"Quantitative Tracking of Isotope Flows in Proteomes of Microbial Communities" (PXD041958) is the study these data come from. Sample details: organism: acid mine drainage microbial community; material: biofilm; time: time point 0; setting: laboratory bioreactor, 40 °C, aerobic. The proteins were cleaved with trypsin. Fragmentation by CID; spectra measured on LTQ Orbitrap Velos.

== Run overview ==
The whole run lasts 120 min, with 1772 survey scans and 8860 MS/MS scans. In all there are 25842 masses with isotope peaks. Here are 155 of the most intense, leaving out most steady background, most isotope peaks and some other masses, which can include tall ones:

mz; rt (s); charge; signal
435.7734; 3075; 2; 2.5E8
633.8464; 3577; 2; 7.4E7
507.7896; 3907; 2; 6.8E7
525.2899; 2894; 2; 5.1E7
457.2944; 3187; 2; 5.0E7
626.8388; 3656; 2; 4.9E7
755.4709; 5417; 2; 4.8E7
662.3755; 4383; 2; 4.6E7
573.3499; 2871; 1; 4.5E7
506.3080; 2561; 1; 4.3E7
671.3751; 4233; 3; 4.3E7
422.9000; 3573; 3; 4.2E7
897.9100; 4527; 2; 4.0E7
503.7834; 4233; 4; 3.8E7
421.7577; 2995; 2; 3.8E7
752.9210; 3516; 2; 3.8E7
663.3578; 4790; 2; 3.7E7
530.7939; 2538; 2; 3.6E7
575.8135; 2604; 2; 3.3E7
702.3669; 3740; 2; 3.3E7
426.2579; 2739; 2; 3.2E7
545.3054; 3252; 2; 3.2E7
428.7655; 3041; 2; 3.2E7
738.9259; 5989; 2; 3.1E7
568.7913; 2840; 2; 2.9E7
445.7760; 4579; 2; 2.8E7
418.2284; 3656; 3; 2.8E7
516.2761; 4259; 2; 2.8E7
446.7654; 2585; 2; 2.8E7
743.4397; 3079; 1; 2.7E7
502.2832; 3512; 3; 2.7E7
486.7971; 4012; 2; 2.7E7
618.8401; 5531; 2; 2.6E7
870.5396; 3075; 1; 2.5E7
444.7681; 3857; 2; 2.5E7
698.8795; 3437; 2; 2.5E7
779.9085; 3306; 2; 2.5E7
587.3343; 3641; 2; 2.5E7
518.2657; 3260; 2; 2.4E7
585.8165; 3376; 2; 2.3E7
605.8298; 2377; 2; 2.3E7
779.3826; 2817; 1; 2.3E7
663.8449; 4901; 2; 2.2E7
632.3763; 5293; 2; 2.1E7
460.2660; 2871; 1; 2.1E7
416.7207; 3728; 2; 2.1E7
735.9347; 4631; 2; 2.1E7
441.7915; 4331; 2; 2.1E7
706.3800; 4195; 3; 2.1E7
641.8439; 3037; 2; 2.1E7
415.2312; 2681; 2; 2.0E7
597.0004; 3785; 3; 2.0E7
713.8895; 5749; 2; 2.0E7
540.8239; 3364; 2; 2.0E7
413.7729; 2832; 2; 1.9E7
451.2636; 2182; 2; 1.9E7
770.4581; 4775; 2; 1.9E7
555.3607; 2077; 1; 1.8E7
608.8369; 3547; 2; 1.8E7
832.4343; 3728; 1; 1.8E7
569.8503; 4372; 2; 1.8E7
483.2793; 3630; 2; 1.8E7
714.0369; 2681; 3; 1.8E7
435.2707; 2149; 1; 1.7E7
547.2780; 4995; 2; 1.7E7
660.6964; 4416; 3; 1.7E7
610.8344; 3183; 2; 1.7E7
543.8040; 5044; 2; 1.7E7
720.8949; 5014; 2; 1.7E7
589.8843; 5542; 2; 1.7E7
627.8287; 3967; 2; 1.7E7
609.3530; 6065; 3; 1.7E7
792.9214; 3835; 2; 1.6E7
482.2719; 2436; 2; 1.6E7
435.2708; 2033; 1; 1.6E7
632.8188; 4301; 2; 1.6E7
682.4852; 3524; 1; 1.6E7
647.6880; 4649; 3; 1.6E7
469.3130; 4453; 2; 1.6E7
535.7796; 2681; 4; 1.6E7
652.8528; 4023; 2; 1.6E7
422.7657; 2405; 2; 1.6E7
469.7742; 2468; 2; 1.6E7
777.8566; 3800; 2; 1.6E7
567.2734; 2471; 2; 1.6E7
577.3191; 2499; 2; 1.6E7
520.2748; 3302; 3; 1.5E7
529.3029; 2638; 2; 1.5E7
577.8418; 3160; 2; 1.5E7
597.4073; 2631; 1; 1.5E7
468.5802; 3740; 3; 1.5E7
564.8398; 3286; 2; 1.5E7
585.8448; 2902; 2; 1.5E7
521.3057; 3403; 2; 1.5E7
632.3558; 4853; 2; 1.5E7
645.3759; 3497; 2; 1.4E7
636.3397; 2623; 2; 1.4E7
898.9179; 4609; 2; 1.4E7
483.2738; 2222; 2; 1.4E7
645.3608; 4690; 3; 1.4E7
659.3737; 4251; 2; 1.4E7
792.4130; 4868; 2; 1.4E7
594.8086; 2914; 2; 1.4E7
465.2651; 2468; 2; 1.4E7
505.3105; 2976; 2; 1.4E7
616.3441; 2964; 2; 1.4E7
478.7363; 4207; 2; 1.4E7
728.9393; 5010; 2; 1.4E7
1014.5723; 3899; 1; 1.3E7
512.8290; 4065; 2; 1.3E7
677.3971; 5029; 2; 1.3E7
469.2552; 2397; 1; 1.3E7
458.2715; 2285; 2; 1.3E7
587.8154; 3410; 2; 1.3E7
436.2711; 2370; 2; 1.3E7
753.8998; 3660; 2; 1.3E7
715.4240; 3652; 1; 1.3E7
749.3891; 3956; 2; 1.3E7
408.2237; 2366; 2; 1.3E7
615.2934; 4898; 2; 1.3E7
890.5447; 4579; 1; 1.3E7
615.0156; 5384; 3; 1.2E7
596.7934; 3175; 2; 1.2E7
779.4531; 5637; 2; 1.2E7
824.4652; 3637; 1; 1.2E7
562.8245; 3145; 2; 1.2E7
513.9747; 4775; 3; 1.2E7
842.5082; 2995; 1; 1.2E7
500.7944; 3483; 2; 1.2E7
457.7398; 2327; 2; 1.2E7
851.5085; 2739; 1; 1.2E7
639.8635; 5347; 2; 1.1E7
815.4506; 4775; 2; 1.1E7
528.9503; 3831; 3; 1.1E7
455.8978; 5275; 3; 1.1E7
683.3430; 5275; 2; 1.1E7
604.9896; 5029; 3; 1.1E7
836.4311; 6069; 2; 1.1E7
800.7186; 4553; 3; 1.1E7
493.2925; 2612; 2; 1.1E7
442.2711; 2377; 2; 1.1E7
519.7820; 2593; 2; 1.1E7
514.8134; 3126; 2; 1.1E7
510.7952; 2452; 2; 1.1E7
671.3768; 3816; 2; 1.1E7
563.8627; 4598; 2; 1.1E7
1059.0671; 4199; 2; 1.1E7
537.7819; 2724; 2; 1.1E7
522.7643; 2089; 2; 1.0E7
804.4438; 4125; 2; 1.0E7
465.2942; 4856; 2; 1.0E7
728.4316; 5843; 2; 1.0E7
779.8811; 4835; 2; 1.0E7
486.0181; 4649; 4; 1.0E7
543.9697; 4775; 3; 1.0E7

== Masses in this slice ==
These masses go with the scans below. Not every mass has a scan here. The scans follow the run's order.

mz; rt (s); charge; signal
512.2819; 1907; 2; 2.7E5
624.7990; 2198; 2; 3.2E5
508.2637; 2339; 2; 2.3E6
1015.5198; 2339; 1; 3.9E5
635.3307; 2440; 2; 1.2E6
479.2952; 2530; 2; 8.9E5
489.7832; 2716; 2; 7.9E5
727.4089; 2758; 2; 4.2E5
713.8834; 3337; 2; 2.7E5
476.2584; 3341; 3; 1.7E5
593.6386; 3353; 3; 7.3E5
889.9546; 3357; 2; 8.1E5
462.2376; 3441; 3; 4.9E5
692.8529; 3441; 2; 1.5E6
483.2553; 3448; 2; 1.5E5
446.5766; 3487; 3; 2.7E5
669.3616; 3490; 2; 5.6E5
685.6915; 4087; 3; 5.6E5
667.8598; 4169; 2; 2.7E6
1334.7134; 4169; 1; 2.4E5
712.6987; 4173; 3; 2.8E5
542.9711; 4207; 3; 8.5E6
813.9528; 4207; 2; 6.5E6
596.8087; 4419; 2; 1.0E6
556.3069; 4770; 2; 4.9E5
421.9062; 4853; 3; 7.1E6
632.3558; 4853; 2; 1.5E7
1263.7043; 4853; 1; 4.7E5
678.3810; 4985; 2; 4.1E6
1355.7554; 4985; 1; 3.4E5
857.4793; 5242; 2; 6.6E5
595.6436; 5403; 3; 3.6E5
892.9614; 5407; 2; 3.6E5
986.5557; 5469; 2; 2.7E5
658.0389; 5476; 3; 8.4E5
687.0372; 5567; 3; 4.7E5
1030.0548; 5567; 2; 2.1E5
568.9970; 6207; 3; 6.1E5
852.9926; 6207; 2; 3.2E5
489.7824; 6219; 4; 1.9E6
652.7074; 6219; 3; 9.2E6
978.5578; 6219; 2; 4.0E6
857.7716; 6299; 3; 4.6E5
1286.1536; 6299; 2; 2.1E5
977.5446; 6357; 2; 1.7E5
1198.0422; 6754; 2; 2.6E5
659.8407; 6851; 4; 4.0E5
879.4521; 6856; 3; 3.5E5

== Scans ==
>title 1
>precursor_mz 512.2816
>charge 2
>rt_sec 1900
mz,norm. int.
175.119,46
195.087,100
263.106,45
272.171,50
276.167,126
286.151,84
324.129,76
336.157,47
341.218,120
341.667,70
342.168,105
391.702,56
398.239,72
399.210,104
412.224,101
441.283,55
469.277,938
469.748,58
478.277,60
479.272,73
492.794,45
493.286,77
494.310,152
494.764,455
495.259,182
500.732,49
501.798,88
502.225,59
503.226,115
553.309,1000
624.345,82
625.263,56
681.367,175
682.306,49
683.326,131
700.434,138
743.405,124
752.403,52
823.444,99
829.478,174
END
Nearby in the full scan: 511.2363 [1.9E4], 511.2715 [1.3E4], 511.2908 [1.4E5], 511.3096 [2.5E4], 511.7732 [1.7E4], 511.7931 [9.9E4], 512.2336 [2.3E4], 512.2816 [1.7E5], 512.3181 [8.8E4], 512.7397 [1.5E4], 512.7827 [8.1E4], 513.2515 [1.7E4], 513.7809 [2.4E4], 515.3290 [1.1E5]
Match: not identified

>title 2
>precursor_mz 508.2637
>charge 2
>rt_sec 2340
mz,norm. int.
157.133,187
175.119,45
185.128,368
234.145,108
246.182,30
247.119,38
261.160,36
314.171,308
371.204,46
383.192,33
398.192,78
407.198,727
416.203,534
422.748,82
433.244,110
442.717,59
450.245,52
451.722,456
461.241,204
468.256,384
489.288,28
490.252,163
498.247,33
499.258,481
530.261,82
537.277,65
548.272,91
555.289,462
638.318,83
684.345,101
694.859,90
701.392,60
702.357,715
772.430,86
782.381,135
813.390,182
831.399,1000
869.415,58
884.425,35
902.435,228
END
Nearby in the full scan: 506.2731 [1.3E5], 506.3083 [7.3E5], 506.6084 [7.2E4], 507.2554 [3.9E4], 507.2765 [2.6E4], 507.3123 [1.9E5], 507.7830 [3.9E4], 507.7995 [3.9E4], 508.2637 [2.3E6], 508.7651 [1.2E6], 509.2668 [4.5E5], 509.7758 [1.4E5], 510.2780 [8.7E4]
Match: IAEFSPHSK
Estimated confidence: confident
Peak assignments: 831.399 is y(7) | 407.198 is y(7)-H2O 2+ | 702.357 is y(6) | 416.203 is y(7) 2+ | 499.258 is prec-H2O 2+ | 555.289 is y(5) | 451.722 is y(8) 2+ | 468.256 is y(4) | 185.128 is b(2) | 314.171 is b(3) | 902.435 is y(8) | 461.241 is b(4) | 157.133 is a(2) | 813.390 is y(7)-H2O | 782.381 is b(7) | 433.244 is a(4) | 234.145 is y(2) | 684.345 is y(6)-H2O | 548.272 is b(5) | 530.261 is b(5)-H2O | 537.277 is y(5)-H2O | 442.717 is y(8)-H2O 2+ | 869.415 is b(8) | 450.245 is y(4)-H2O | 371.204 is y(3) | 884.425 is y(8)-H2O

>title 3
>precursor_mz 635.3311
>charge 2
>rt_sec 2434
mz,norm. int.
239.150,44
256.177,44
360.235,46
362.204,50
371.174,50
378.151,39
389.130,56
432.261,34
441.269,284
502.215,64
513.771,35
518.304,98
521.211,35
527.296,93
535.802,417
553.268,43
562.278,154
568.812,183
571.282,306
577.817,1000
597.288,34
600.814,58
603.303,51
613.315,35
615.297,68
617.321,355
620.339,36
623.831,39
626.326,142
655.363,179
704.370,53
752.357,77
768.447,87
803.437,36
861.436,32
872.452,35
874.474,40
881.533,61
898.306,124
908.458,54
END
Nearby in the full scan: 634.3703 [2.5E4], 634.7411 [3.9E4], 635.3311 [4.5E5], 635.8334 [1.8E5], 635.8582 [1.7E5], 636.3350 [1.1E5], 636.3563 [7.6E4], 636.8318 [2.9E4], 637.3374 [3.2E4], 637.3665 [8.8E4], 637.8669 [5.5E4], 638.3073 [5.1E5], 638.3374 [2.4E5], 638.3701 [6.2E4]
Match: DTGDILHRGGTK
Estimated confidence: possible
Other contenders: DTGDLLHRGGTK - possible
Mass alone cannot separate the I and L versions.
Peak assignments (best match): 577.817 is y(11) 2+ | 441.269 is y(8) 2+ | 568.812 is y(11)-H2O 2+ | 655.363 is y(6) | 562.278 is b(11) 2+ | 626.326 is prec-H2O 2+ | 518.304 is y(5) | 527.296 is y(10) 2+ | 768.447 is y(7) | 752.357 is b(7) | 615.297 is b(6) | 502.215 is b(5) | 881.533 is y(8) | 389.130 is b(4) | 908.458 is b(8) | 362.204 is y(4) | 553.268 is b(11)-H2O 2+ | 432.261 is y(8)-H2O 2+ | 597.288 is b(6)-H2O

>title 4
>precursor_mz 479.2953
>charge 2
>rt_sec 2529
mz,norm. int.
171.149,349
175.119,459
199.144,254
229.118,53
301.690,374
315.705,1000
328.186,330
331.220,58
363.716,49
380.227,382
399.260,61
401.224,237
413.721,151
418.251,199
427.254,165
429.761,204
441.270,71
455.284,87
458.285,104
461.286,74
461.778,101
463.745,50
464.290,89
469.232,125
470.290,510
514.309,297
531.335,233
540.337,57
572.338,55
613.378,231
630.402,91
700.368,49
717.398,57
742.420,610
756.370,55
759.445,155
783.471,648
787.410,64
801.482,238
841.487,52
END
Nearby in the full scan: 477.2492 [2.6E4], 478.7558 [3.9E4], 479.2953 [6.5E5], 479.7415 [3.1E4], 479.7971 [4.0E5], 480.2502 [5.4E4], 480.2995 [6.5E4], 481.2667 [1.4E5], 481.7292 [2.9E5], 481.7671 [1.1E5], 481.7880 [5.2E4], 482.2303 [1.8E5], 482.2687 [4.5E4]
Match: VVQ(+0.98)VLSRR
Estimated confidence: confident
Peak assignments: 315.705 is y(5) 2+ | 783.471 is b(7) | 742.420 is y(6)-NH3 | 470.290 is prec-H2O 2+ | 175.119 is y(1) | 380.227 is y(6) 2+ | 171.149 is a(2) | 328.186 is b(3) | 514.309 is y(4)-NH3 | 199.144 is b(2) | 401.224 is y(3)-NH3 | 531.335 is y(4) | 613.378 is y(5)-NH3 | 429.761 is y(7) 2+ | 418.251 is y(3) | 427.254 is b(4) | 759.445 is y(6) | 630.402 is y(5) | 441.270 is internal-VQ(+0.98)VL | 399.260 is a(4) | 331.220 is y(2) | 540.337 is b(5) | 229.118 is internal-VQ(+0.98) | 841.487 is y(7)-NH3

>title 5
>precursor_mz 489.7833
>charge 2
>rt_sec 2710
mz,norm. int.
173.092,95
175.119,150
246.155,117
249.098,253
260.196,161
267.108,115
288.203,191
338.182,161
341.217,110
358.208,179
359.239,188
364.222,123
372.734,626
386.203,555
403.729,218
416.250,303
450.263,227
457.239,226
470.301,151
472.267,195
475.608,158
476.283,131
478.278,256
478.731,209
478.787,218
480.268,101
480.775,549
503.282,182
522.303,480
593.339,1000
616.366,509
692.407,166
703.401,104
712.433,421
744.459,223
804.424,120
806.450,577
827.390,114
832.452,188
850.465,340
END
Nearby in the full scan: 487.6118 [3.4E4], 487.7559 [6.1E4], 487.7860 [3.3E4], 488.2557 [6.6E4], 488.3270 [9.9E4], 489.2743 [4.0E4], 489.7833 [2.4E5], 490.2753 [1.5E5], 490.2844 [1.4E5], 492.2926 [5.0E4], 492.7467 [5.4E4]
Match: FSKLENLK
Estimated confidence: probable
Peak assignments: 372.734 is y(6) 2+ | 480.775 is prec-H2O 2+ | 616.366 is y(5) | 416.250 is y(7) 2+ | 744.459 is y(6) | 832.452 is b(7) | 503.282 is y(4) | 260.196 is y(2) | 476.283 is b(4) | 364.222 is y(6)-NH3 2+

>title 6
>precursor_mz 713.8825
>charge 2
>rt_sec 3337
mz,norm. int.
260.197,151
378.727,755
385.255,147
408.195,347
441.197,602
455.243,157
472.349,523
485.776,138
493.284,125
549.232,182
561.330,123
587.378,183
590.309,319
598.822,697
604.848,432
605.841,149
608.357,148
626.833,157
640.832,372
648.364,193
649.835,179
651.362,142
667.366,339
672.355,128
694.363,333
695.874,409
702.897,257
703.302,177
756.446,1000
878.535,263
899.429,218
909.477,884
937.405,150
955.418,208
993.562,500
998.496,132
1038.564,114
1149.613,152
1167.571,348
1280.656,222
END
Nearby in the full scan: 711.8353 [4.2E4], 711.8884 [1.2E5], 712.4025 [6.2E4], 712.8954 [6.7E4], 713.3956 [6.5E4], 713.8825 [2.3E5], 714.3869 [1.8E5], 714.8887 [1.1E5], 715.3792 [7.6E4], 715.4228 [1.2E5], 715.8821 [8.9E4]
Match: MSSKDYKN(+0.98)LVLK
Estimated confidence: confident
Peak assignments: 472.349 is y(4) | 993.562 is y(8) | 604.848 is y(10) 2+ | 640.832 is b(11) 2+ | 1167.571 is b(10) | 878.535 is y(7) | 1280.656 is b(11) | 955.418 is b(8) | 648.364 is y(11) 2+ | 587.378 is y(5) | 549.232 is b(5) | 260.197 is y(2) | 937.405 is b(8)-H2O | 561.330 is y(9) 2+

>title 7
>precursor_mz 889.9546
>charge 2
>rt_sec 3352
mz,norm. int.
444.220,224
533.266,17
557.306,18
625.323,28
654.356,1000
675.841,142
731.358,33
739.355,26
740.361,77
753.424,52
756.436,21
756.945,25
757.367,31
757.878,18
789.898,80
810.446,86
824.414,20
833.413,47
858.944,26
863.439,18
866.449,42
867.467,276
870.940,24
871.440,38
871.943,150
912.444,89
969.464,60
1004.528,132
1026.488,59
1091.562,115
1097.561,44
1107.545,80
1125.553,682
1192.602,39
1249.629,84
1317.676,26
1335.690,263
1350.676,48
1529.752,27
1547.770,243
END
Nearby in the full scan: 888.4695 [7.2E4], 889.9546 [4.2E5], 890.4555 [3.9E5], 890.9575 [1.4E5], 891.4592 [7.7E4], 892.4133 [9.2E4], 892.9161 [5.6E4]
Match: ISVQ(+0.98)TGTSHGGVPLPDGR
Estimated confidence: confident
Peak assignments: 654.356 is y(6) | 1125.553 is b(12) | 867.467 is y(9) | 1335.690 is b(14) | 1547.770 is b(16) | 444.220 is y(4) | 675.841 is y(14) 2+ | 1004.528 is y(10) | 1091.562 is y(11) | 912.444 is b(9) | 810.446 is y(8) | 1249.629 is y(13) | 1107.545 is b(12)-H2O | 789.898 is y(16) 2+ | 740.361 is y(15) 2+ | 969.464 is b(10) | 1026.488 is b(11) | 753.424 is y(7) | 1350.676 is y(14) | 833.413 is y(17) 2+ | 1097.561 is a(12) | 1192.602 is y(12) | 731.358 is y(15)-H2O 2+ | 757.367 is b(8)-H2O | 625.323 is y(13) 2+ | 1529.752 is b(16)-H2O | 1317.676 is b(14)-H2O | 824.414 is y(17)-H2O 2+ | 557.306 is y(5)

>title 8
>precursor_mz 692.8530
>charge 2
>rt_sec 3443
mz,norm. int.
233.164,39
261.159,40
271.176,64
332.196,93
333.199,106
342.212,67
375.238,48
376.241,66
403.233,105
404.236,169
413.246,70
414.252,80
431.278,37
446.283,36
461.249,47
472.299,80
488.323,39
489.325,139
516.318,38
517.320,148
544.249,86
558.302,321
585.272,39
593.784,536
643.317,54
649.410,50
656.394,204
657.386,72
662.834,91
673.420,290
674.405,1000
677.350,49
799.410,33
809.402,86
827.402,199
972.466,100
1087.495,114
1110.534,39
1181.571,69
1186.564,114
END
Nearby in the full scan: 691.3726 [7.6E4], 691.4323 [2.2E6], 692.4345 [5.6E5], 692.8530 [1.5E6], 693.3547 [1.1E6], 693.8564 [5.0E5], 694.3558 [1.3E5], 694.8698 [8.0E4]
Match: VVVDYNHPWAGK
Estimated confidence: confident
Peak assignments: 593.784 is y(10) 2+ | 558.302 is y(5) | 827.402 is b(7) | 1186.564 is y(10) | 1087.495 is y(9) | 972.466 is y(8) | 809.402 is y(7) | 544.249 is y(9) 2+ | 1181.571 is b(10) | 643.317 is y(11) 2+ | 461.249 is y(4) | 1110.534 is b(9) | 585.272 is y(10)-NH3 2+ | 799.410 is a(7)

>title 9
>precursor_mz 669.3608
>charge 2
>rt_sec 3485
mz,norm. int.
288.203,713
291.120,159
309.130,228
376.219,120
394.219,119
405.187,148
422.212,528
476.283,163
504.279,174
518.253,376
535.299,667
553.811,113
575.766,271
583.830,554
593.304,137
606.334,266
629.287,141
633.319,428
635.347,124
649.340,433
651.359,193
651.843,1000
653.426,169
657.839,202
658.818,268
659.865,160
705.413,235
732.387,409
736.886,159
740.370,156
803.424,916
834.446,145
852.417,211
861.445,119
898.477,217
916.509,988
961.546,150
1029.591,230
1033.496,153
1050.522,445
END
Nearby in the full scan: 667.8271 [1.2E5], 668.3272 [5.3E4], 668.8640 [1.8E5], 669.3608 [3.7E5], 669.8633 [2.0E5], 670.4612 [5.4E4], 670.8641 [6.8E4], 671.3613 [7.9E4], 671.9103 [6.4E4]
Match: GNHLIAVETDIR
Estimated confidence: confident
Peak assignments: 916.509 is y(8) | 803.424 is y(7) | 288.203 is y(2) | 535.299 is b(5) | 583.830 is y(10) 2+ | 422.212 is b(4) | 1050.522 is b(10) | 633.319 is y(5) | 732.387 is y(6) | 606.334 is b(6) | 1029.591 is y(9) | 309.130 is b(3) | 504.279 is y(4) | 291.120 is b(3)-H2O | 1033.496 is b(10)-NH3 | 405.187 is b(4)-NH3 | 834.446 is b(8) | 394.219 is a(4)

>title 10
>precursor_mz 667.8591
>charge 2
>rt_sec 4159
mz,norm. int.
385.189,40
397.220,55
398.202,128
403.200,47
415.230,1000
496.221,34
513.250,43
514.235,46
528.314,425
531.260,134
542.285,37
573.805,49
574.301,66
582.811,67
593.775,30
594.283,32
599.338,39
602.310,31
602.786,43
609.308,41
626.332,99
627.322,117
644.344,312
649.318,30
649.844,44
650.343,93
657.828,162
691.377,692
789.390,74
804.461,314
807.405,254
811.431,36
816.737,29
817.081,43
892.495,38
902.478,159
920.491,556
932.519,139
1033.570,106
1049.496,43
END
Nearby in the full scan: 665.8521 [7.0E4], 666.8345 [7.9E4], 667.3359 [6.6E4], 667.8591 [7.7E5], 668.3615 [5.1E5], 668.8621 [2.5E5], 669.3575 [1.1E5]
Match: IGMTQIYLPNGK
Estimated confidence: confident
Peak assignments: 415.230 is y(4) | 691.377 is y(6) | 920.491 is b(8) | 528.314 is y(5) | 804.461 is y(7) | 644.344 is b(6) | 807.405 is b(7) | 902.478 is b(8)-H2O | 932.519 is y(8) | 531.260 is b(5) | 398.202 is y(4)-NH3 | 627.322 is b(6)-NH3 | 1033.570 is y(9) | 626.332 is b(6)-H2O | 789.390 is b(7)-H2O | 582.811 is y(10) 2+ | 574.301 is y(10)-H2O 2+ isotope | 397.220 is y(4)-H2O | 573.805 is y(10)-H2O 2+ | 403.200 is b(4) | 514.235 is b(5)-NH3 | 513.250 is b(5)-H2O | 385.189 is b(4)-H2O | 892.495 is a(8) | 602.310 is y(11)-H2O 2+

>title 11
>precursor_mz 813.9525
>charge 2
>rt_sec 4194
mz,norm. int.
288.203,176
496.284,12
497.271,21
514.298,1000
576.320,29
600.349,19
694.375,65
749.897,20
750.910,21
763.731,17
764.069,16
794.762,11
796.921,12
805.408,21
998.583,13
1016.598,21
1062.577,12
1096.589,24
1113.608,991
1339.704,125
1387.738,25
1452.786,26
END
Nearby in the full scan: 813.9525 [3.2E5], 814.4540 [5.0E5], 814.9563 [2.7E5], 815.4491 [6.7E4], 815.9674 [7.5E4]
Match: VILMGNLTRDPEIR
Estimated confidence: probable
Peak assignments: 1113.608 is b(10) | 288.203 is y(2) | 1339.704 is b(12) | 1452.786 is b(13) | 1096.589 is b(10)-NH3 | 497.271 is y(4)-NH3 | 998.583 is b(9) | 496.284 is y(4)-H2O

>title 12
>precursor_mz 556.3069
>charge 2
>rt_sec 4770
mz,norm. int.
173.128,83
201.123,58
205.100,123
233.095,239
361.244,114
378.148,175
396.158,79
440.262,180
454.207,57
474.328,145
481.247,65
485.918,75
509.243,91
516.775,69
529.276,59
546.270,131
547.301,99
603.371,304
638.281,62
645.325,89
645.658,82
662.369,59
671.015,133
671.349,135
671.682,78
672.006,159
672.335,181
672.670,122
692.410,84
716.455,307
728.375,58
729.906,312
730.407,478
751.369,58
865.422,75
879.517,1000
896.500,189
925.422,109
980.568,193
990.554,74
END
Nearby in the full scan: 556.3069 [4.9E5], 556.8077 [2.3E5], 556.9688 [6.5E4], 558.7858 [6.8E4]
Match: MTYLEITLK
Estimated confidence: confident
Peak assignments: 879.517 is y(7) | 716.455 is y(6) | 603.371 is y(5) | 233.095 is b(2) | 980.568 is y(8) | 440.262 is y(7) 2+ | 378.148 is b(3)-H2O | 474.328 is y(4) | 205.100 is a(2) | 361.244 is y(3) | 547.301 is prec-H2O 2+ | 509.243 is b(4) | 396.158 is b(3) | 481.247 is a(4) | 638.281 is b(5) | 751.369 is b(6)

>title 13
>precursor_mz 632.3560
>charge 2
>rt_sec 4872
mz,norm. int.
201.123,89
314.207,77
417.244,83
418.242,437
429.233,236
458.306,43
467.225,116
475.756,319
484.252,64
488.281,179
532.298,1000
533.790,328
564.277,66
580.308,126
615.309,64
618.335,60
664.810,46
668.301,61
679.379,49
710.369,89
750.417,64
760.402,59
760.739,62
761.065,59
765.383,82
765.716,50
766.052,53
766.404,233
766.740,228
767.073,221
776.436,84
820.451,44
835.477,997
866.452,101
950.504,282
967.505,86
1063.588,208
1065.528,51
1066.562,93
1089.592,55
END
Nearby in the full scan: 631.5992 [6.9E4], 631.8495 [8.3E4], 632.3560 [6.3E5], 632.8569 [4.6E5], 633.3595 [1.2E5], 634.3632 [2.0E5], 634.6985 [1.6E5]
Match: SILDPLHALER
Estimated confidence: confident
Peak assignments: 532.298 is y(9) 2+ | 835.477 is y(7) | 418.242 is y(7) 2+ | 475.756 is y(8) 2+ | 950.504 is y(8) | 429.233 is b(4) | 1063.588 is y(9) | 488.281 is y(4) | 201.123 is b(2) | 776.436 is b(7) | 417.244 is y(3) | 314.207 is b(3) | 1089.592 is b(10)

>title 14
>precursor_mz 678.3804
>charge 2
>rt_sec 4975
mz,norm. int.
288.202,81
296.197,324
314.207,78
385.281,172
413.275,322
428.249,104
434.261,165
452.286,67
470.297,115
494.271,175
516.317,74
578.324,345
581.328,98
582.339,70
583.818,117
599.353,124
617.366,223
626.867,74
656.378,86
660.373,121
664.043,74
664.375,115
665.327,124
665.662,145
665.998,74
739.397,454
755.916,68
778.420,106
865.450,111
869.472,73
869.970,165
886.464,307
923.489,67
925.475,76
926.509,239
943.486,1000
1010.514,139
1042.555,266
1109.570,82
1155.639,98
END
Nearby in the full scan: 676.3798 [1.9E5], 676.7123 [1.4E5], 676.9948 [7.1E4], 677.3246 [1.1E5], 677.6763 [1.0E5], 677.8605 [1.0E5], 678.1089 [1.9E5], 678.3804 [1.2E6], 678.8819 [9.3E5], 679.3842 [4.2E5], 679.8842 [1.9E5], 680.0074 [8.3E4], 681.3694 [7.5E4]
Match: VTLVGFGTFSTVK
Estimated confidence: confident
Peak assignments: 943.486 is y(9) | 739.397 is y(7) | 578.324 is y(11) 2+ | 296.197 is b(3)-H2O | 413.275 is b(4) | 886.464 is y(8) | 1042.555 is y(10) | 617.366 is b(6) | 385.281 is a(4) | 434.261 is y(4) | 599.353 is b(6)-H2O | 470.297 is b(5) | 581.328 is y(5) | 1155.639 is y(11) | 656.378 is b(7)-H2O | 314.207 is b(3) | 925.475 is y(9)-H2O | 452.286 is b(5)-H2O

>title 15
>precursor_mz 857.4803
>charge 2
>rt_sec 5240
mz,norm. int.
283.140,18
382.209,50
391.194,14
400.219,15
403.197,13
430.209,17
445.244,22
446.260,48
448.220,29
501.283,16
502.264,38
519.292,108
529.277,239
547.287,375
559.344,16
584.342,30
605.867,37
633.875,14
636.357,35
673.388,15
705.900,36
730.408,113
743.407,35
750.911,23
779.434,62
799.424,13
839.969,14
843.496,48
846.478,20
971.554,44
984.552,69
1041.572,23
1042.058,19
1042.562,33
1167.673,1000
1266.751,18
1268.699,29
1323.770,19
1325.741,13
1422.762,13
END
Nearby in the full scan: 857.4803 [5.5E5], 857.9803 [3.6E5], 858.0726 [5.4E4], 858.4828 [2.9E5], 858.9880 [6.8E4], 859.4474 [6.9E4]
Match: GVFSGVPVQIGNIGLEK
Estimated confidence: confident
Peak assignments: 1167.673 is y(11) | 547.287 is b(6) | 529.277 is b(6)-H2O | 730.408 is y(7) | 519.292 is a(6) | 984.552 is b(10) | 779.434 is y(15) 2+ | 446.260 is y(4) | 843.496 is y(8) | 971.554 is y(9) | 705.900 is y(14) 2+ | 743.407 is b(8) | 584.342 is y(11) 2+ | 448.220 is b(5) | 1268.699 is b(13) | 1041.572 is b(11) | 1323.770 is y(13) | 1266.751 is y(12) | 430.209 is b(5)-H2O | 559.344 is y(5) | 673.388 is y(6) | 391.194 is b(4) | 633.875 is y(12) 2+

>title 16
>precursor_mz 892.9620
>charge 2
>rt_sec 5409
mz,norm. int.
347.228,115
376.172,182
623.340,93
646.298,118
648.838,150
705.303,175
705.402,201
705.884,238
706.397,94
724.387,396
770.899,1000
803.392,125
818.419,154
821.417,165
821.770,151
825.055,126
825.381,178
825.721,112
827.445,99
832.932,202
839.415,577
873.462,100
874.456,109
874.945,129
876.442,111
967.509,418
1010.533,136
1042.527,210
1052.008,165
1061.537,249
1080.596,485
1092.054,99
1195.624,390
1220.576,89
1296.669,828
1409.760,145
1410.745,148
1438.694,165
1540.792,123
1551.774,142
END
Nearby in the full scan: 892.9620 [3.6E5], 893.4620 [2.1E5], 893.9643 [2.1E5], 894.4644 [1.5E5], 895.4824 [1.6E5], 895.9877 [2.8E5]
Match: MIMITDLKDTFELSK
Estimated confidence: confident
Peak assignments: 770.899 is y(13) 2+ | 1296.669 is y(11) | 839.415 is y(7) | 1080.596 is y(9) | 967.509 is y(8) | 724.387 is y(6) | 1195.624 is y(10) | 1061.537 is b(9) | 376.172 is b(3) | 1438.694 is b(12) | 818.419 is b(7) | 648.838 is y(11) 2+ | 1409.760 is y(12) | 1551.774 is b(13) | 1540.792 is y(13) | 347.228 is y(3) | 827.445 is y(14) 2+ | 623.340 is y(5)

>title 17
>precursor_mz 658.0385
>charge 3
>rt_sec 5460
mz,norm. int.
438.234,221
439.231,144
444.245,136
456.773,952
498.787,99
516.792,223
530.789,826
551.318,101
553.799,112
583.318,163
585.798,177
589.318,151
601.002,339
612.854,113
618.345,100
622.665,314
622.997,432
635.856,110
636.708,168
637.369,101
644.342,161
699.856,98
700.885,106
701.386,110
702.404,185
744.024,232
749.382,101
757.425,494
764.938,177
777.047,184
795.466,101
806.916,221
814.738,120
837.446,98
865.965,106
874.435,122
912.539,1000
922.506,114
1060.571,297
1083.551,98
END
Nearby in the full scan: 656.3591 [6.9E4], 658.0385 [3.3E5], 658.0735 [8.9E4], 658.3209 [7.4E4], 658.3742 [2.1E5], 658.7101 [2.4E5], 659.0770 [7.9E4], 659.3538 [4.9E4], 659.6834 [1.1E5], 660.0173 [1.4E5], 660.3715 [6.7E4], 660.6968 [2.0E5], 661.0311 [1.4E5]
Match: KISN(+0.98)M(+15.99)KDLLPILEQ(+0.98)IAK
Estimated confidence: probable
Peak assignments: 912.539 is y(8) | 456.773 is y(8) 2+ | 530.789 is b(9) 2+ | 1060.571 is b(9) | 702.404 is y(6) | 764.938 is y(13) 2+ | 636.708 is prec-CH4SO 3+ | 589.318 is y(5) | 444.245 is b(4) | 922.506 is y(16) 2+ | 635.856 is b(11) 2+ | 865.965 is y(15) 2+

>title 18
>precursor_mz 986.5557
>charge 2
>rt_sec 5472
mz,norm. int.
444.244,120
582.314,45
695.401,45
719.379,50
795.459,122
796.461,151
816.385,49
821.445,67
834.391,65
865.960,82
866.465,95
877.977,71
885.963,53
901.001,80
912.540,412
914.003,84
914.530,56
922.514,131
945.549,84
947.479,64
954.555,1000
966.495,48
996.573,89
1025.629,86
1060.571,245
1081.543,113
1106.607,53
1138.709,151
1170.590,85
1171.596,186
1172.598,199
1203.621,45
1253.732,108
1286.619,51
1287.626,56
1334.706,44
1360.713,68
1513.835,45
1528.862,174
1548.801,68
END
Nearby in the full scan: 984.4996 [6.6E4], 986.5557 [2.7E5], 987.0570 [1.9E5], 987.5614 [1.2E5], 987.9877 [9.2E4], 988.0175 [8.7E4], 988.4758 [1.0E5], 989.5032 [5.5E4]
The same neutral mass as scan 17, in a different charge state and at about the same time. Recurring here: that scan's b(4), b(9), y(8), y(15) 2+ and y(16) 2+.
Match: KISN(+0.98)M(+15.99)KDLLPILEQ(+0.98)IAK
Estimated confidence: confident
Peak assignments: 954.555 is prec-CH4SO 2+ | 912.540 is y(8) | 1060.571 is b(9) | 1528.862 is y(13) | 1138.709 is y(10) | 922.514 is y(16) 2+ | 444.244 is b(4) | 1253.732 is y(11) | 866.465 is y(15) 2+ isotope | 996.573 is b(9)-CH4SO | 1025.629 is y(9) | 914.003 is y(16)-NH3 2+ | 865.960 is y(15) 2+ | 877.977 is b(15) 2+ | 821.445 is b(14) 2+ | 834.391 is b(7) | 947.479 is b(8) | 719.379 is b(6) | 816.385 is b(7)-H2O | 695.401 is internal-PILEQ(+0.98)I | 582.314 is internal-PILEQ(+0.98)

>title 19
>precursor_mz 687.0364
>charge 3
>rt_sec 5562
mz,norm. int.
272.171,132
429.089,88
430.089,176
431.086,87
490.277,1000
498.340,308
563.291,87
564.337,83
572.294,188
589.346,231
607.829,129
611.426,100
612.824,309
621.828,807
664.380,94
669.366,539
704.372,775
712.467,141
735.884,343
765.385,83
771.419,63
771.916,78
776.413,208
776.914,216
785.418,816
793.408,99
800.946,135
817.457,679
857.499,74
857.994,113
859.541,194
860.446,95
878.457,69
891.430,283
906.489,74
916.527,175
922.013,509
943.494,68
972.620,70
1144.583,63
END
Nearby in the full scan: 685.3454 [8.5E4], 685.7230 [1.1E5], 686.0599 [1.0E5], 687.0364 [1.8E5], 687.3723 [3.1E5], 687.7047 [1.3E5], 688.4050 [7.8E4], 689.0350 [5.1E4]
Match: LRTIEGTDAWVLDVPAFR
Estimated confidence: probable
Peak assignments: 490.277 is y(4) | 785.418 is b(14) 2+ | 621.828 is b(11) 2+ | 704.372 is y(6) | 817.457 is y(7) | 669.366 is b(12)-H2O 2+ | 735.884 is b(13) 2+ | 612.824 is b(11)-H2O 2+ | 589.346 is y(5) | 776.914 is b(14)-H2O 2+ isotope | 776.413 is b(14)-H2O 2+ | 572.294 is b(10) 2+ | 916.527 is y(8) | 563.291 is b(10)-H2O 2+

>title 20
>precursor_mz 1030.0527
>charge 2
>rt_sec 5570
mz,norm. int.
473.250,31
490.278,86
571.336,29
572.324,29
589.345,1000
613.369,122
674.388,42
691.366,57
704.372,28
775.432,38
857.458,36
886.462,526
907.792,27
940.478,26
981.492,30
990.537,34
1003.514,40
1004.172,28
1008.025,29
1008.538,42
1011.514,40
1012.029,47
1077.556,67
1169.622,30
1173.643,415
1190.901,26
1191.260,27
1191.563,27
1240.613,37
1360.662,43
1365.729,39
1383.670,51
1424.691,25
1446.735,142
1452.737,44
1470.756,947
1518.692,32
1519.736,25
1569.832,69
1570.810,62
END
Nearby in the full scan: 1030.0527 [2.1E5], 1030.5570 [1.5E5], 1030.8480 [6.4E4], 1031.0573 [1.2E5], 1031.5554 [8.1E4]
The same neutral mass as scan 19, in a different charge state and at about the same time. Recurring here: scan 19's y(4), y(5) and y(6).
Match: LRTIEGTDAWVLDVPAFR
Estimated confidence: probable
Peak assignments: 589.345 is y(5) | 1470.756 is b(13) | 886.462 is b(8) | 1173.643 is y(10) | 1446.735 is y(13) | 613.369 is b(5) | 490.278 is y(4) | 1569.832 is b(14) | 1452.737 is b(13)-H2O | 473.250 is y(4)-NH3 | 572.324 is y(5)-NH3 | 704.372 is y(6) | 940.478 is b(9)-NH3

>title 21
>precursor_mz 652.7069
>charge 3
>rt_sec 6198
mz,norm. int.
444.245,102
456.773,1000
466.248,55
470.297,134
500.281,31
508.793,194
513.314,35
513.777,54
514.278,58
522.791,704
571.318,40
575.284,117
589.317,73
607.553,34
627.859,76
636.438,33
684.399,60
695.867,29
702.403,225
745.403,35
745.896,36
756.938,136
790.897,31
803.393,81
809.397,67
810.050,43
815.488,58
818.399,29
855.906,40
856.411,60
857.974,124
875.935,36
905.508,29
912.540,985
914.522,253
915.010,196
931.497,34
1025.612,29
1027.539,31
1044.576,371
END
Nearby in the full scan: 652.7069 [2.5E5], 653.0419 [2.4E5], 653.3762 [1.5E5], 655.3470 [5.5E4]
Relative to scan 17, the neutral mass is about 15.99 Da lighter. Shared peaks include scan 17's b(4), y(5), y(6), y(8) and y(8) 2+. Moved by the same mass, divided by the ion's charge: scan 17's b(9) to 1044.576, b(9) 2+ to 522.791, b(11) 2+ to 627.859, y(13) 2+ to 756.938, y(15) 2+ to 857.974.
Match: KISN(+0.98)MKDLLPILEQ(+0.98)IAK
Estimated confidence: confident
Peak assignments: 456.773 is y(8) 2+ | 912.540 is y(8) | 522.791 is b(9) 2+ | 1044.576 is b(9) | 702.403 is y(6) | 756.938 is y(13) 2+ | 470.297 is internal-KDLL | 857.974 is y(15) 2+ | 575.284 is b(5) | 444.245 is b(4) | 627.859 is b(11) 2+ | 589.317 is y(5) | 684.399 is b(12) 2+ | 514.278 is b(9)-NH3 2+ | 815.488 is y(7) | 466.248 is b(8) 2+ | 571.318 is b(10) 2+ | 513.314 is y(9) 2+ | 931.497 is b(8) | 1027.539 is b(9)-NH3 | 818.399 is b(7) | 1025.612 is y(9) | 905.508 is b(16) 2+

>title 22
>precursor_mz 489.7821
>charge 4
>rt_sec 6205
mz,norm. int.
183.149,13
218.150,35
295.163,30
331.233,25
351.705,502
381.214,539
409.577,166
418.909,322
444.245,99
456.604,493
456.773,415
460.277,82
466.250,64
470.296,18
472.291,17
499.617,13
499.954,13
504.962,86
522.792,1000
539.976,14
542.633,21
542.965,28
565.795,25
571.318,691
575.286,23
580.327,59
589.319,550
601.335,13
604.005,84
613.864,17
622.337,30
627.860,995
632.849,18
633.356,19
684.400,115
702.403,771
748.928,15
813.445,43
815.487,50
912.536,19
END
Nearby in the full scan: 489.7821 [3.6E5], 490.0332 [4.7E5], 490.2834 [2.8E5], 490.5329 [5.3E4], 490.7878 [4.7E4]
The same neutral mass as scan 21, at another charge and at about the same time. Shared peaks include that scan's b(10) 2+, b(11) 2+, b(12) 2+, y(5), y(6), y(7), y(8) and y(8) 2+.
Match: KISN(+0.98)MKDLLPILEQ(+0.98)IAK
Estimated confidence: probable
Peak assignments: 522.792 is b(9) 2+ | 627.860 is b(11) 2+ | 702.403 is y(6) | 571.318 is b(10) 2+ | 589.319 is y(5) | 381.214 is b(10) 3+ | 351.705 is y(6) 2+ | 456.604 is b(12) 3+ | 456.773 is y(8) 2+ | 418.909 is b(11) 3+ | 684.400 is b(12) 2+ | 444.245 is b(4) | 504.962 is y(13) 3+ | 604.005 is b(16) 3+ | 460.277 is y(4) | 466.250 is b(8) 2+ | 580.327 is b(15) 3+ | 815.487 is y(7) | 813.445 is b(14) 2+ | 218.150 is y(2) | 295.163 is y(5) 2+ | 542.965 is b(14) 3+ isotope | 331.233 is y(3) | 575.286 is b(5) | 542.633 is b(14) 3+ | 912.536 is y(8) | 470.296 is internal-KDLL | 748.928 is b(13) 2+ | 499.954 is b(13) 3+ isotope | 499.617 is b(13) 3+

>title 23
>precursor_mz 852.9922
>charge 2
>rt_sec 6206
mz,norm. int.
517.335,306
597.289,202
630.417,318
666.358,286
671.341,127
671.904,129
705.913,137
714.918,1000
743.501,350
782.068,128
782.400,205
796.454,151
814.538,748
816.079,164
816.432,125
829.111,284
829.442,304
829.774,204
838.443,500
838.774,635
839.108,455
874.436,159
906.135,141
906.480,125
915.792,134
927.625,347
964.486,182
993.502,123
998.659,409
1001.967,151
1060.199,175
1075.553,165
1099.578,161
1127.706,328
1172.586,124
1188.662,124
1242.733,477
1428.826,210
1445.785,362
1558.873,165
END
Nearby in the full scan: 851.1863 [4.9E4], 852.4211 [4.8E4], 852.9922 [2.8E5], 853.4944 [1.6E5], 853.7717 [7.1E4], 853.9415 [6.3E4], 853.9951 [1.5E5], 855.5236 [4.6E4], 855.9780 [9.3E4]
Match: LYSVDEAIALIKEIK
Estimated confidence: confident
Peak assignments: 714.918 is y(13) 2+ | 814.538 is y(7) | 1242.733 is y(11) | 998.659 is y(9) | 1445.785 is b(13) | 743.501 is y(6) | 927.625 is y(8) | 1127.706 is y(10) | 630.417 is y(5) | 517.335 is y(4) | 1428.826 is y(13) | 1558.873 is b(14) | 796.454 is y(14) 2+ | 705.913 is y(13)-H2O 2+

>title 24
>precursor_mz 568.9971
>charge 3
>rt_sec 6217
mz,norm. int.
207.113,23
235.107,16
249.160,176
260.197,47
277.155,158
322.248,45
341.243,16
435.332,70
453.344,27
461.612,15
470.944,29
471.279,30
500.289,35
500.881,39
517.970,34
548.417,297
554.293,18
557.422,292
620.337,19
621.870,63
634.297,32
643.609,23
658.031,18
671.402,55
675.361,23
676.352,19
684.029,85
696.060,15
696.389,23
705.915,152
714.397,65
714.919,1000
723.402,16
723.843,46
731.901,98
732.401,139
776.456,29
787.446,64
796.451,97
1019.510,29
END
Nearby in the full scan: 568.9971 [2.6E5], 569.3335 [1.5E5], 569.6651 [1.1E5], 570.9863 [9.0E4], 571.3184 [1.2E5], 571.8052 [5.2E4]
Match: LYSVDEAIALIKEIK
Estimated confidence: probable
Peak assignments: 714.919 is y(13) 2+ | 249.160 is a(2) | 277.155 is b(2) | 705.915 is y(13)-H2O 2+ | 796.451 is y(14) 2+ | 714.397 is b(13)-H2O 2+ | 787.446 is y(14)-H2O 2+ | 621.870 is y(11) 2+ | 671.402 is y(12) 2+ | 260.197 is y(2) | 723.402 is b(13) 2+

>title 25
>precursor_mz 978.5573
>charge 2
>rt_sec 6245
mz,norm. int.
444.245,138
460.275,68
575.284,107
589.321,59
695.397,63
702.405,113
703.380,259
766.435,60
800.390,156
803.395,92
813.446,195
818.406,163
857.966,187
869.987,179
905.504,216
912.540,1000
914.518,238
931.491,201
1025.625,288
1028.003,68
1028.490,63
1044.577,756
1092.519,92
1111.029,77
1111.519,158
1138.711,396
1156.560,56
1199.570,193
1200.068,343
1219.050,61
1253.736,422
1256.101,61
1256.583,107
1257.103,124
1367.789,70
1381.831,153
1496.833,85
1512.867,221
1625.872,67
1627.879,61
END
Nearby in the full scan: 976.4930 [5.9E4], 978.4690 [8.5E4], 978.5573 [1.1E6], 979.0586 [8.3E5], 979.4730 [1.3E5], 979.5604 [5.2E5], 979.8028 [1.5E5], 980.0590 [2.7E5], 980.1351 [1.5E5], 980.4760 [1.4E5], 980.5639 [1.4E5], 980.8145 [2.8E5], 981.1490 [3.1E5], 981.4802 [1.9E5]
Same neutral mass as scan 22, in a different charge state. The peaks in common include scan 22's b(4), b(5), b(14) 2+, y(4), y(5), y(6) and y(8).
Match: KISN(+0.98)MKDLLPILEQ(+0.98)IAK
Estimated confidence: confident
Peak assignments: 912.540 is y(8) | 1044.577 is b(9) | 1253.736 is y(11) | 1138.711 is y(10) | 1025.625 is y(9) | 703.380 is b(6) | 914.518 is y(16) 2+ | 1512.867 is y(13) | 905.504 is b(16) 2+ | 931.491 is b(8) | 813.446 is b(14) 2+ | 857.966 is y(15) 2+ | 869.987 is b(15) 2+ | 818.406 is b(7) | 800.390 is b(7)-H2O | 1381.831 is y(12) | 444.245 is b(4) | 702.405 is y(6) | 575.284 is b(5) | 1496.833 is b(13) | 1367.789 is b(12) | 460.275 is y(4) | 1625.872 is b(14) | 695.397 is internal-PILEQ(+0.98)I | 1627.879 is y(14) | 589.321 is y(5)

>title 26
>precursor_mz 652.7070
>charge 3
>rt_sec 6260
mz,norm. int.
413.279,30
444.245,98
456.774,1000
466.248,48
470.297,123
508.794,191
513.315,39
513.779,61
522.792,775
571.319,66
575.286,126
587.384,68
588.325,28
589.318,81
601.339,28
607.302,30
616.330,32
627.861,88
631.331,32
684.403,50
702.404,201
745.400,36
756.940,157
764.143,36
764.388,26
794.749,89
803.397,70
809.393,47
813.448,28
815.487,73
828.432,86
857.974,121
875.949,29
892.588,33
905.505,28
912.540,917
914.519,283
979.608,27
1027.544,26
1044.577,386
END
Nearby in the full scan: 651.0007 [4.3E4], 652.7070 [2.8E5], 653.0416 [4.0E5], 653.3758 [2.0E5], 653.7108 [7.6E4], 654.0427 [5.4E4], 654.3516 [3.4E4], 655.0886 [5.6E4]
The same neutral mass as scan 22, in a different charge state. The peaks in common include scan 22's b(11) 2+, b(12) 2+, b(14) 2+, y(5), y(6), y(7), y(8) and y(8) 2+.
Match: KISN(+0.98)MKDLLPILEQ(+0.98)IAK
Estimated confidence: confident
Peak assignments: 456.774 is y(8) 2+ | 912.540 is y(8) | 522.792 is b(9) 2+ | 1044.577 is b(9) | 914.519 is y(16) 2+ | 702.404 is y(6) | 756.940 is y(13) 2+ | 575.286 is b(5) | 470.297 is internal-KDLL | 857.974 is y(15) 2+ | 444.245 is b(4) | 627.861 is b(11) 2+ | 589.318 is y(5) | 815.487 is y(7) | 571.319 is b(10) 2+ | 684.403 is b(12) 2+ | 466.248 is b(8) 2+ | 513.315 is y(9) 2+ | 813.448 is b(14) 2+ | 905.505 is b(16) 2+ | 1027.544 is b(9)-NH3

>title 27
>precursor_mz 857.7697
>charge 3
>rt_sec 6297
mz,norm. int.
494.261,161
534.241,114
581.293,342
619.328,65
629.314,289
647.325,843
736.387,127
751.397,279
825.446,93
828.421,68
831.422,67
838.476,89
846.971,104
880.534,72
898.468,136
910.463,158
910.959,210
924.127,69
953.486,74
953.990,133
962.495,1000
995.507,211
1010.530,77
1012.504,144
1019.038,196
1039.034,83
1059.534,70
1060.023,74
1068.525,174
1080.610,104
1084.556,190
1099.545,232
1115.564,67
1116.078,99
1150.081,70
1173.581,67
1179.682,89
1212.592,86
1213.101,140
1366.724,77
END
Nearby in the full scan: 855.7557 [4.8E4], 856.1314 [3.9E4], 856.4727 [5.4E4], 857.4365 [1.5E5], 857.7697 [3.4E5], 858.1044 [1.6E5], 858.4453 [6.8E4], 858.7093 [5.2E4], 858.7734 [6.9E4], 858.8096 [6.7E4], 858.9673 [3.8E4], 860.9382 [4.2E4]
Match: GTLMMIPANTLTAGVSNFGISEFAK selected as M+1
Estimated confidence: probable
Peak assignments: 962.495 is y(19) 2+ | 647.325 is b(6) | 581.293 is y(5) | 629.314 is b(6)-H2O | 751.397 is y(7) | 1099.545 is y(10) | 1019.038 is y(20) 2+ | 1084.556 is y(21) 2+ | 494.261 is y(4) | 1012.504 is y(9) | 898.468 is y(8) | 953.990 is y(19)-NH3 2+ | 534.241 is b(5) | 1010.530 is y(20)-NH3 2+ | 953.486 is y(19)-H2O 2+ | 1150.081 is y(22) 2+ | 619.328 is a(6)

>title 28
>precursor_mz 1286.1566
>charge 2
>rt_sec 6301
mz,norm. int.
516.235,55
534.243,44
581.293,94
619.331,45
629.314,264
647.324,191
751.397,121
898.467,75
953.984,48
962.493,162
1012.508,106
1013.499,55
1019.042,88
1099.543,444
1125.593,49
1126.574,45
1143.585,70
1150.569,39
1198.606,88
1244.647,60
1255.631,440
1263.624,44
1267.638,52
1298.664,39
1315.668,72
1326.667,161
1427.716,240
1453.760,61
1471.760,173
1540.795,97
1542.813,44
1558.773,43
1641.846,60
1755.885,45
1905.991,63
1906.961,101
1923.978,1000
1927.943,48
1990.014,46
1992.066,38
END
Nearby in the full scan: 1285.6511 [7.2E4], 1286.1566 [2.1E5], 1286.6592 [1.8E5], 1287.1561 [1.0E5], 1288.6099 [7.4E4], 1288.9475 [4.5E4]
Match: GTLMMIPANTLTAGVSNFGISEFAK selected as M+1
Estimated confidence: confident
Peak assignments: 1923.978 is y(19) | 1099.543 is y(10) | 1255.631 is y(12) | 629.314 is b(6)-H2O | 1427.716 is y(14) | 647.324 is b(6) | 1471.760 is b(15) | 962.493 is y(19) 2+ | 1326.667 is y(13) | 751.397 is y(7) | 1012.508 is y(9) | 1906.961 is y(19)-NH3 | 1540.795 is y(15) | 581.293 is y(5) | 1019.042 is y(20) 2+ | 1198.606 is y(11) | 898.467 is y(8) | 1315.668 is b(13) | 1143.585 is b(11) | 1453.760 is b(15)-H2O | 1244.647 is b(12) | 1641.846 is y(16) | 516.235 is b(5)-H2O | 953.984 is y(19)-NH3 2+ | 1990.014 is b(20) | 619.331 is a(6) | 1126.574 is b(11)-NH3 | 1755.885 is y(17) | 534.243 is b(5)

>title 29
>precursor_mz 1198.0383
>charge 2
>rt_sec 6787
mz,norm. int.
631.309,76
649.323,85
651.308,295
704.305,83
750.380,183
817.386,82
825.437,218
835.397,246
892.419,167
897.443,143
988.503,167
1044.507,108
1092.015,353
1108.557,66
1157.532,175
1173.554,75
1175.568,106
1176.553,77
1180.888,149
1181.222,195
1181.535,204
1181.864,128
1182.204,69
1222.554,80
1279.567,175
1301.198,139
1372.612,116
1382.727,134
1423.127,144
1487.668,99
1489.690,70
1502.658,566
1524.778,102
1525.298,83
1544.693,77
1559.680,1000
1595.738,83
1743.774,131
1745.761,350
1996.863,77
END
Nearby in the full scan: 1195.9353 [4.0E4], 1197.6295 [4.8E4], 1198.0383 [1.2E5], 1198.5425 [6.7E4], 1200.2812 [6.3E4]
Match: VADISYWGPECEFFVFDDVR selected as M+1
Estimated confidence: probable
Peak assignments: 1559.680 is y(13) | 1502.658 is y(12) | 1745.761 is y(14) | 651.308 is y(5) | 835.397 is b(7) | 750.380 is y(6) | 892.419 is b(8) | 897.443 is y(7) | 1743.774 is b(15) | 1044.507 is y(8) | 649.323 is b(6) | 817.386 is b(7)-H2O | 631.309 is b(6)-H2O | 1173.554 is y(9)

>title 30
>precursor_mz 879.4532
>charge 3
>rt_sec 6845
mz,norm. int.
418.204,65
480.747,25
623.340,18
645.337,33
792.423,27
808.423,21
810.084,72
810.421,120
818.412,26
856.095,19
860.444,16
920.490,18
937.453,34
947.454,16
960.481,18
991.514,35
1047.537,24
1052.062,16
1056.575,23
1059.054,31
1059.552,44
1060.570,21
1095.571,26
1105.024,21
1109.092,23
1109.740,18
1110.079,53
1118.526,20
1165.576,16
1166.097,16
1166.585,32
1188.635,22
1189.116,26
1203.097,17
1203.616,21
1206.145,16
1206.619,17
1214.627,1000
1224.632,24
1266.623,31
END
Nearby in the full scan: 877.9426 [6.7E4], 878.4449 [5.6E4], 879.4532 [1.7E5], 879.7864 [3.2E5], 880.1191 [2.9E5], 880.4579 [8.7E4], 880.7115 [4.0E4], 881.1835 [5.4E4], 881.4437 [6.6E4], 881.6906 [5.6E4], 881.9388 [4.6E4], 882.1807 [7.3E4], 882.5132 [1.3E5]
Match: AHPDVFNVLLQVLDDGRLTDGQ(+0.98)GR
Estimated confidence: probable
Peak assignments: 1214.627 is y(22) 2+ | 810.421 is y(22) 3+ isotope | 810.084 is y(22) 3+ | 418.204 is y(4) | 1110.079 is b(20) 2+ | 1059.552 is y(19) 2+ isotope | 1059.054 is y(19) 2+ | 480.747 is y(9) 2+ | 960.481 is y(9) | 1203.097 is b(22) 2+ | 1166.097 is y(21) 2+

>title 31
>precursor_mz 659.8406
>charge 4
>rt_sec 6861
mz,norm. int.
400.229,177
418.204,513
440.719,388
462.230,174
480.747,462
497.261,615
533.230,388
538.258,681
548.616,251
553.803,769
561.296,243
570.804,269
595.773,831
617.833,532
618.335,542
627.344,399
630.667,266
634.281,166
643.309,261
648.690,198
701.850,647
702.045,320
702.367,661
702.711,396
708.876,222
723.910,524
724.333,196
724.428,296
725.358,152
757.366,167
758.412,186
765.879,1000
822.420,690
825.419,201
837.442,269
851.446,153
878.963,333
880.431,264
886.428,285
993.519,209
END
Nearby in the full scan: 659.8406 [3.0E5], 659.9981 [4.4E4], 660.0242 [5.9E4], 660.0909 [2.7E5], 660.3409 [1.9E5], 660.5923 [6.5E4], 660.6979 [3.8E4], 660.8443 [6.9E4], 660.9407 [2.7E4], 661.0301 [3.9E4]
Match: AHPDVFNVLLQVLDDGRLTDGQ(+0.98)GR
Estimated confidence: probable
Peak assignments: 765.879 is y(14) 2+ | 595.773 is y(11) 2+ | 553.803 is b(10) 2+ | 822.420 is y(15) 2+ | 538.258 is y(10) 2+ | 701.850 is y(13) 2+ | 497.261 is b(9) 2+ | 618.335 is b(11) 2+ isotope | 617.833 is b(11) 2+ | 723.910 is b(13) 2+ | 418.204 is y(4) | 480.747 is y(9) 2+ | 440.719 is b(8) 2+ | 533.230 is y(5) | 878.963 is y(16) 2+ | 702.045 is b(19) 3+ | 630.667 is b(17) 3+ | 880.431 is b(8) | 643.309 is y(12)-H2O 2+ | 548.616 is y(15) 3+ | 993.519 is b(9) | 757.366 is y(14)-NH3 2+ | 634.281 is y(6)

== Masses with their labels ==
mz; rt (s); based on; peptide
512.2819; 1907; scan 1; unknown
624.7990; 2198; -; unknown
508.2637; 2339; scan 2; IAEFSPHSK
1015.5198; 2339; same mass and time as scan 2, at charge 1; IAEFSPHSK
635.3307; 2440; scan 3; DTGDILHRGGTK (I or L uncertain)
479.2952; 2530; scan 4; VVQ(+0.98)VLSRR
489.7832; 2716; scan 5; FSKLENLK
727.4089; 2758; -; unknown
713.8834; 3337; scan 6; MSSKDYKN(+0.98)LVLK
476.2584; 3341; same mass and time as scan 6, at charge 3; MSSKDYKN(+0.98)LVLK
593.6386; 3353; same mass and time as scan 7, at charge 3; ISVQ(+0.98)TGTSHGGVPLPDGR
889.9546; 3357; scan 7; ISVQ(+0.98)TGTSHGGVPLPDGR
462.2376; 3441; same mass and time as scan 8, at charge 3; VVVDYNHPWAGK
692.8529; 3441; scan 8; VVVDYNHPWAGK
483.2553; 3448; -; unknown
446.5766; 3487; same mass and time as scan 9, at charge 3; GNHLIAVETDIR
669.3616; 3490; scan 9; GNHLIAVETDIR
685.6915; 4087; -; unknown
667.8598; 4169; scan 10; IGMTQIYLPNGK
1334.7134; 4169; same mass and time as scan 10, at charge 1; IGMTQIYLPNGK
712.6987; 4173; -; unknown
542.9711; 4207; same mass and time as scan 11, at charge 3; VILMGNLTRDPEIR
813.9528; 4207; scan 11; VILMGNLTRDPEIR
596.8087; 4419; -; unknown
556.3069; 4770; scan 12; MTYLEITLK
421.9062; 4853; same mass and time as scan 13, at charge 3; SILDPLHALER
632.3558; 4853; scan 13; SILDPLHALER
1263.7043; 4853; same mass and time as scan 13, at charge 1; SILDPLHALER
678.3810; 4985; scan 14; VTLVGFGTFSTVK
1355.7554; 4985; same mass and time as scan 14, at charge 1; VTLVGFGTFSTVK
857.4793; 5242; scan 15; GVFSGVPVQIGNIGLEK
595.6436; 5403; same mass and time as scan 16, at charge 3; MIMITDLKDTFELSK
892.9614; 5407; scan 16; MIMITDLKDTFELSK
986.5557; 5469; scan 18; KISN(+0.98)M(+15.99)KDLLPILEQ(+0.98)IAK
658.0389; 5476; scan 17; KISN(+0.98)M(+15.99)KDLLPILEQ(+0.98)IAK
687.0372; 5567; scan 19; LRTIEGTDAWVLDVPAFR
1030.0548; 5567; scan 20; LRTIEGTDAWVLDVPAFR
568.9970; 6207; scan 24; LYSVDEAIALIKEIK
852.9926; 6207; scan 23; LYSVDEAIALIKEIK
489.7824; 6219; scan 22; KISN(+0.98)MKDLLPILEQ(+0.98)IAK
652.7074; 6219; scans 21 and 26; KISN(+0.98)MKDLLPILEQ(+0.98)IAK
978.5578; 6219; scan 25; KISN(+0.98)MKDLLPILEQ(+0.98)IAK
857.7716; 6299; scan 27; GTLMMIPANTLTAGVSNFGISEFAK selected as M+1
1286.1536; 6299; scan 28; GTLMMIPANTLTAGVSNFGISEFAK selected as M+1
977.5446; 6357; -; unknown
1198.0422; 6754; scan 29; VADISYWGPECEFFVFDDVR selected as M+1
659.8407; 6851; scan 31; AHPDVFNVLLQVLDDGRLTDGQ(+0.98)GR
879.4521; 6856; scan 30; AHPDVFNVLLQVLDDGRLTDGQ(+0.98)GR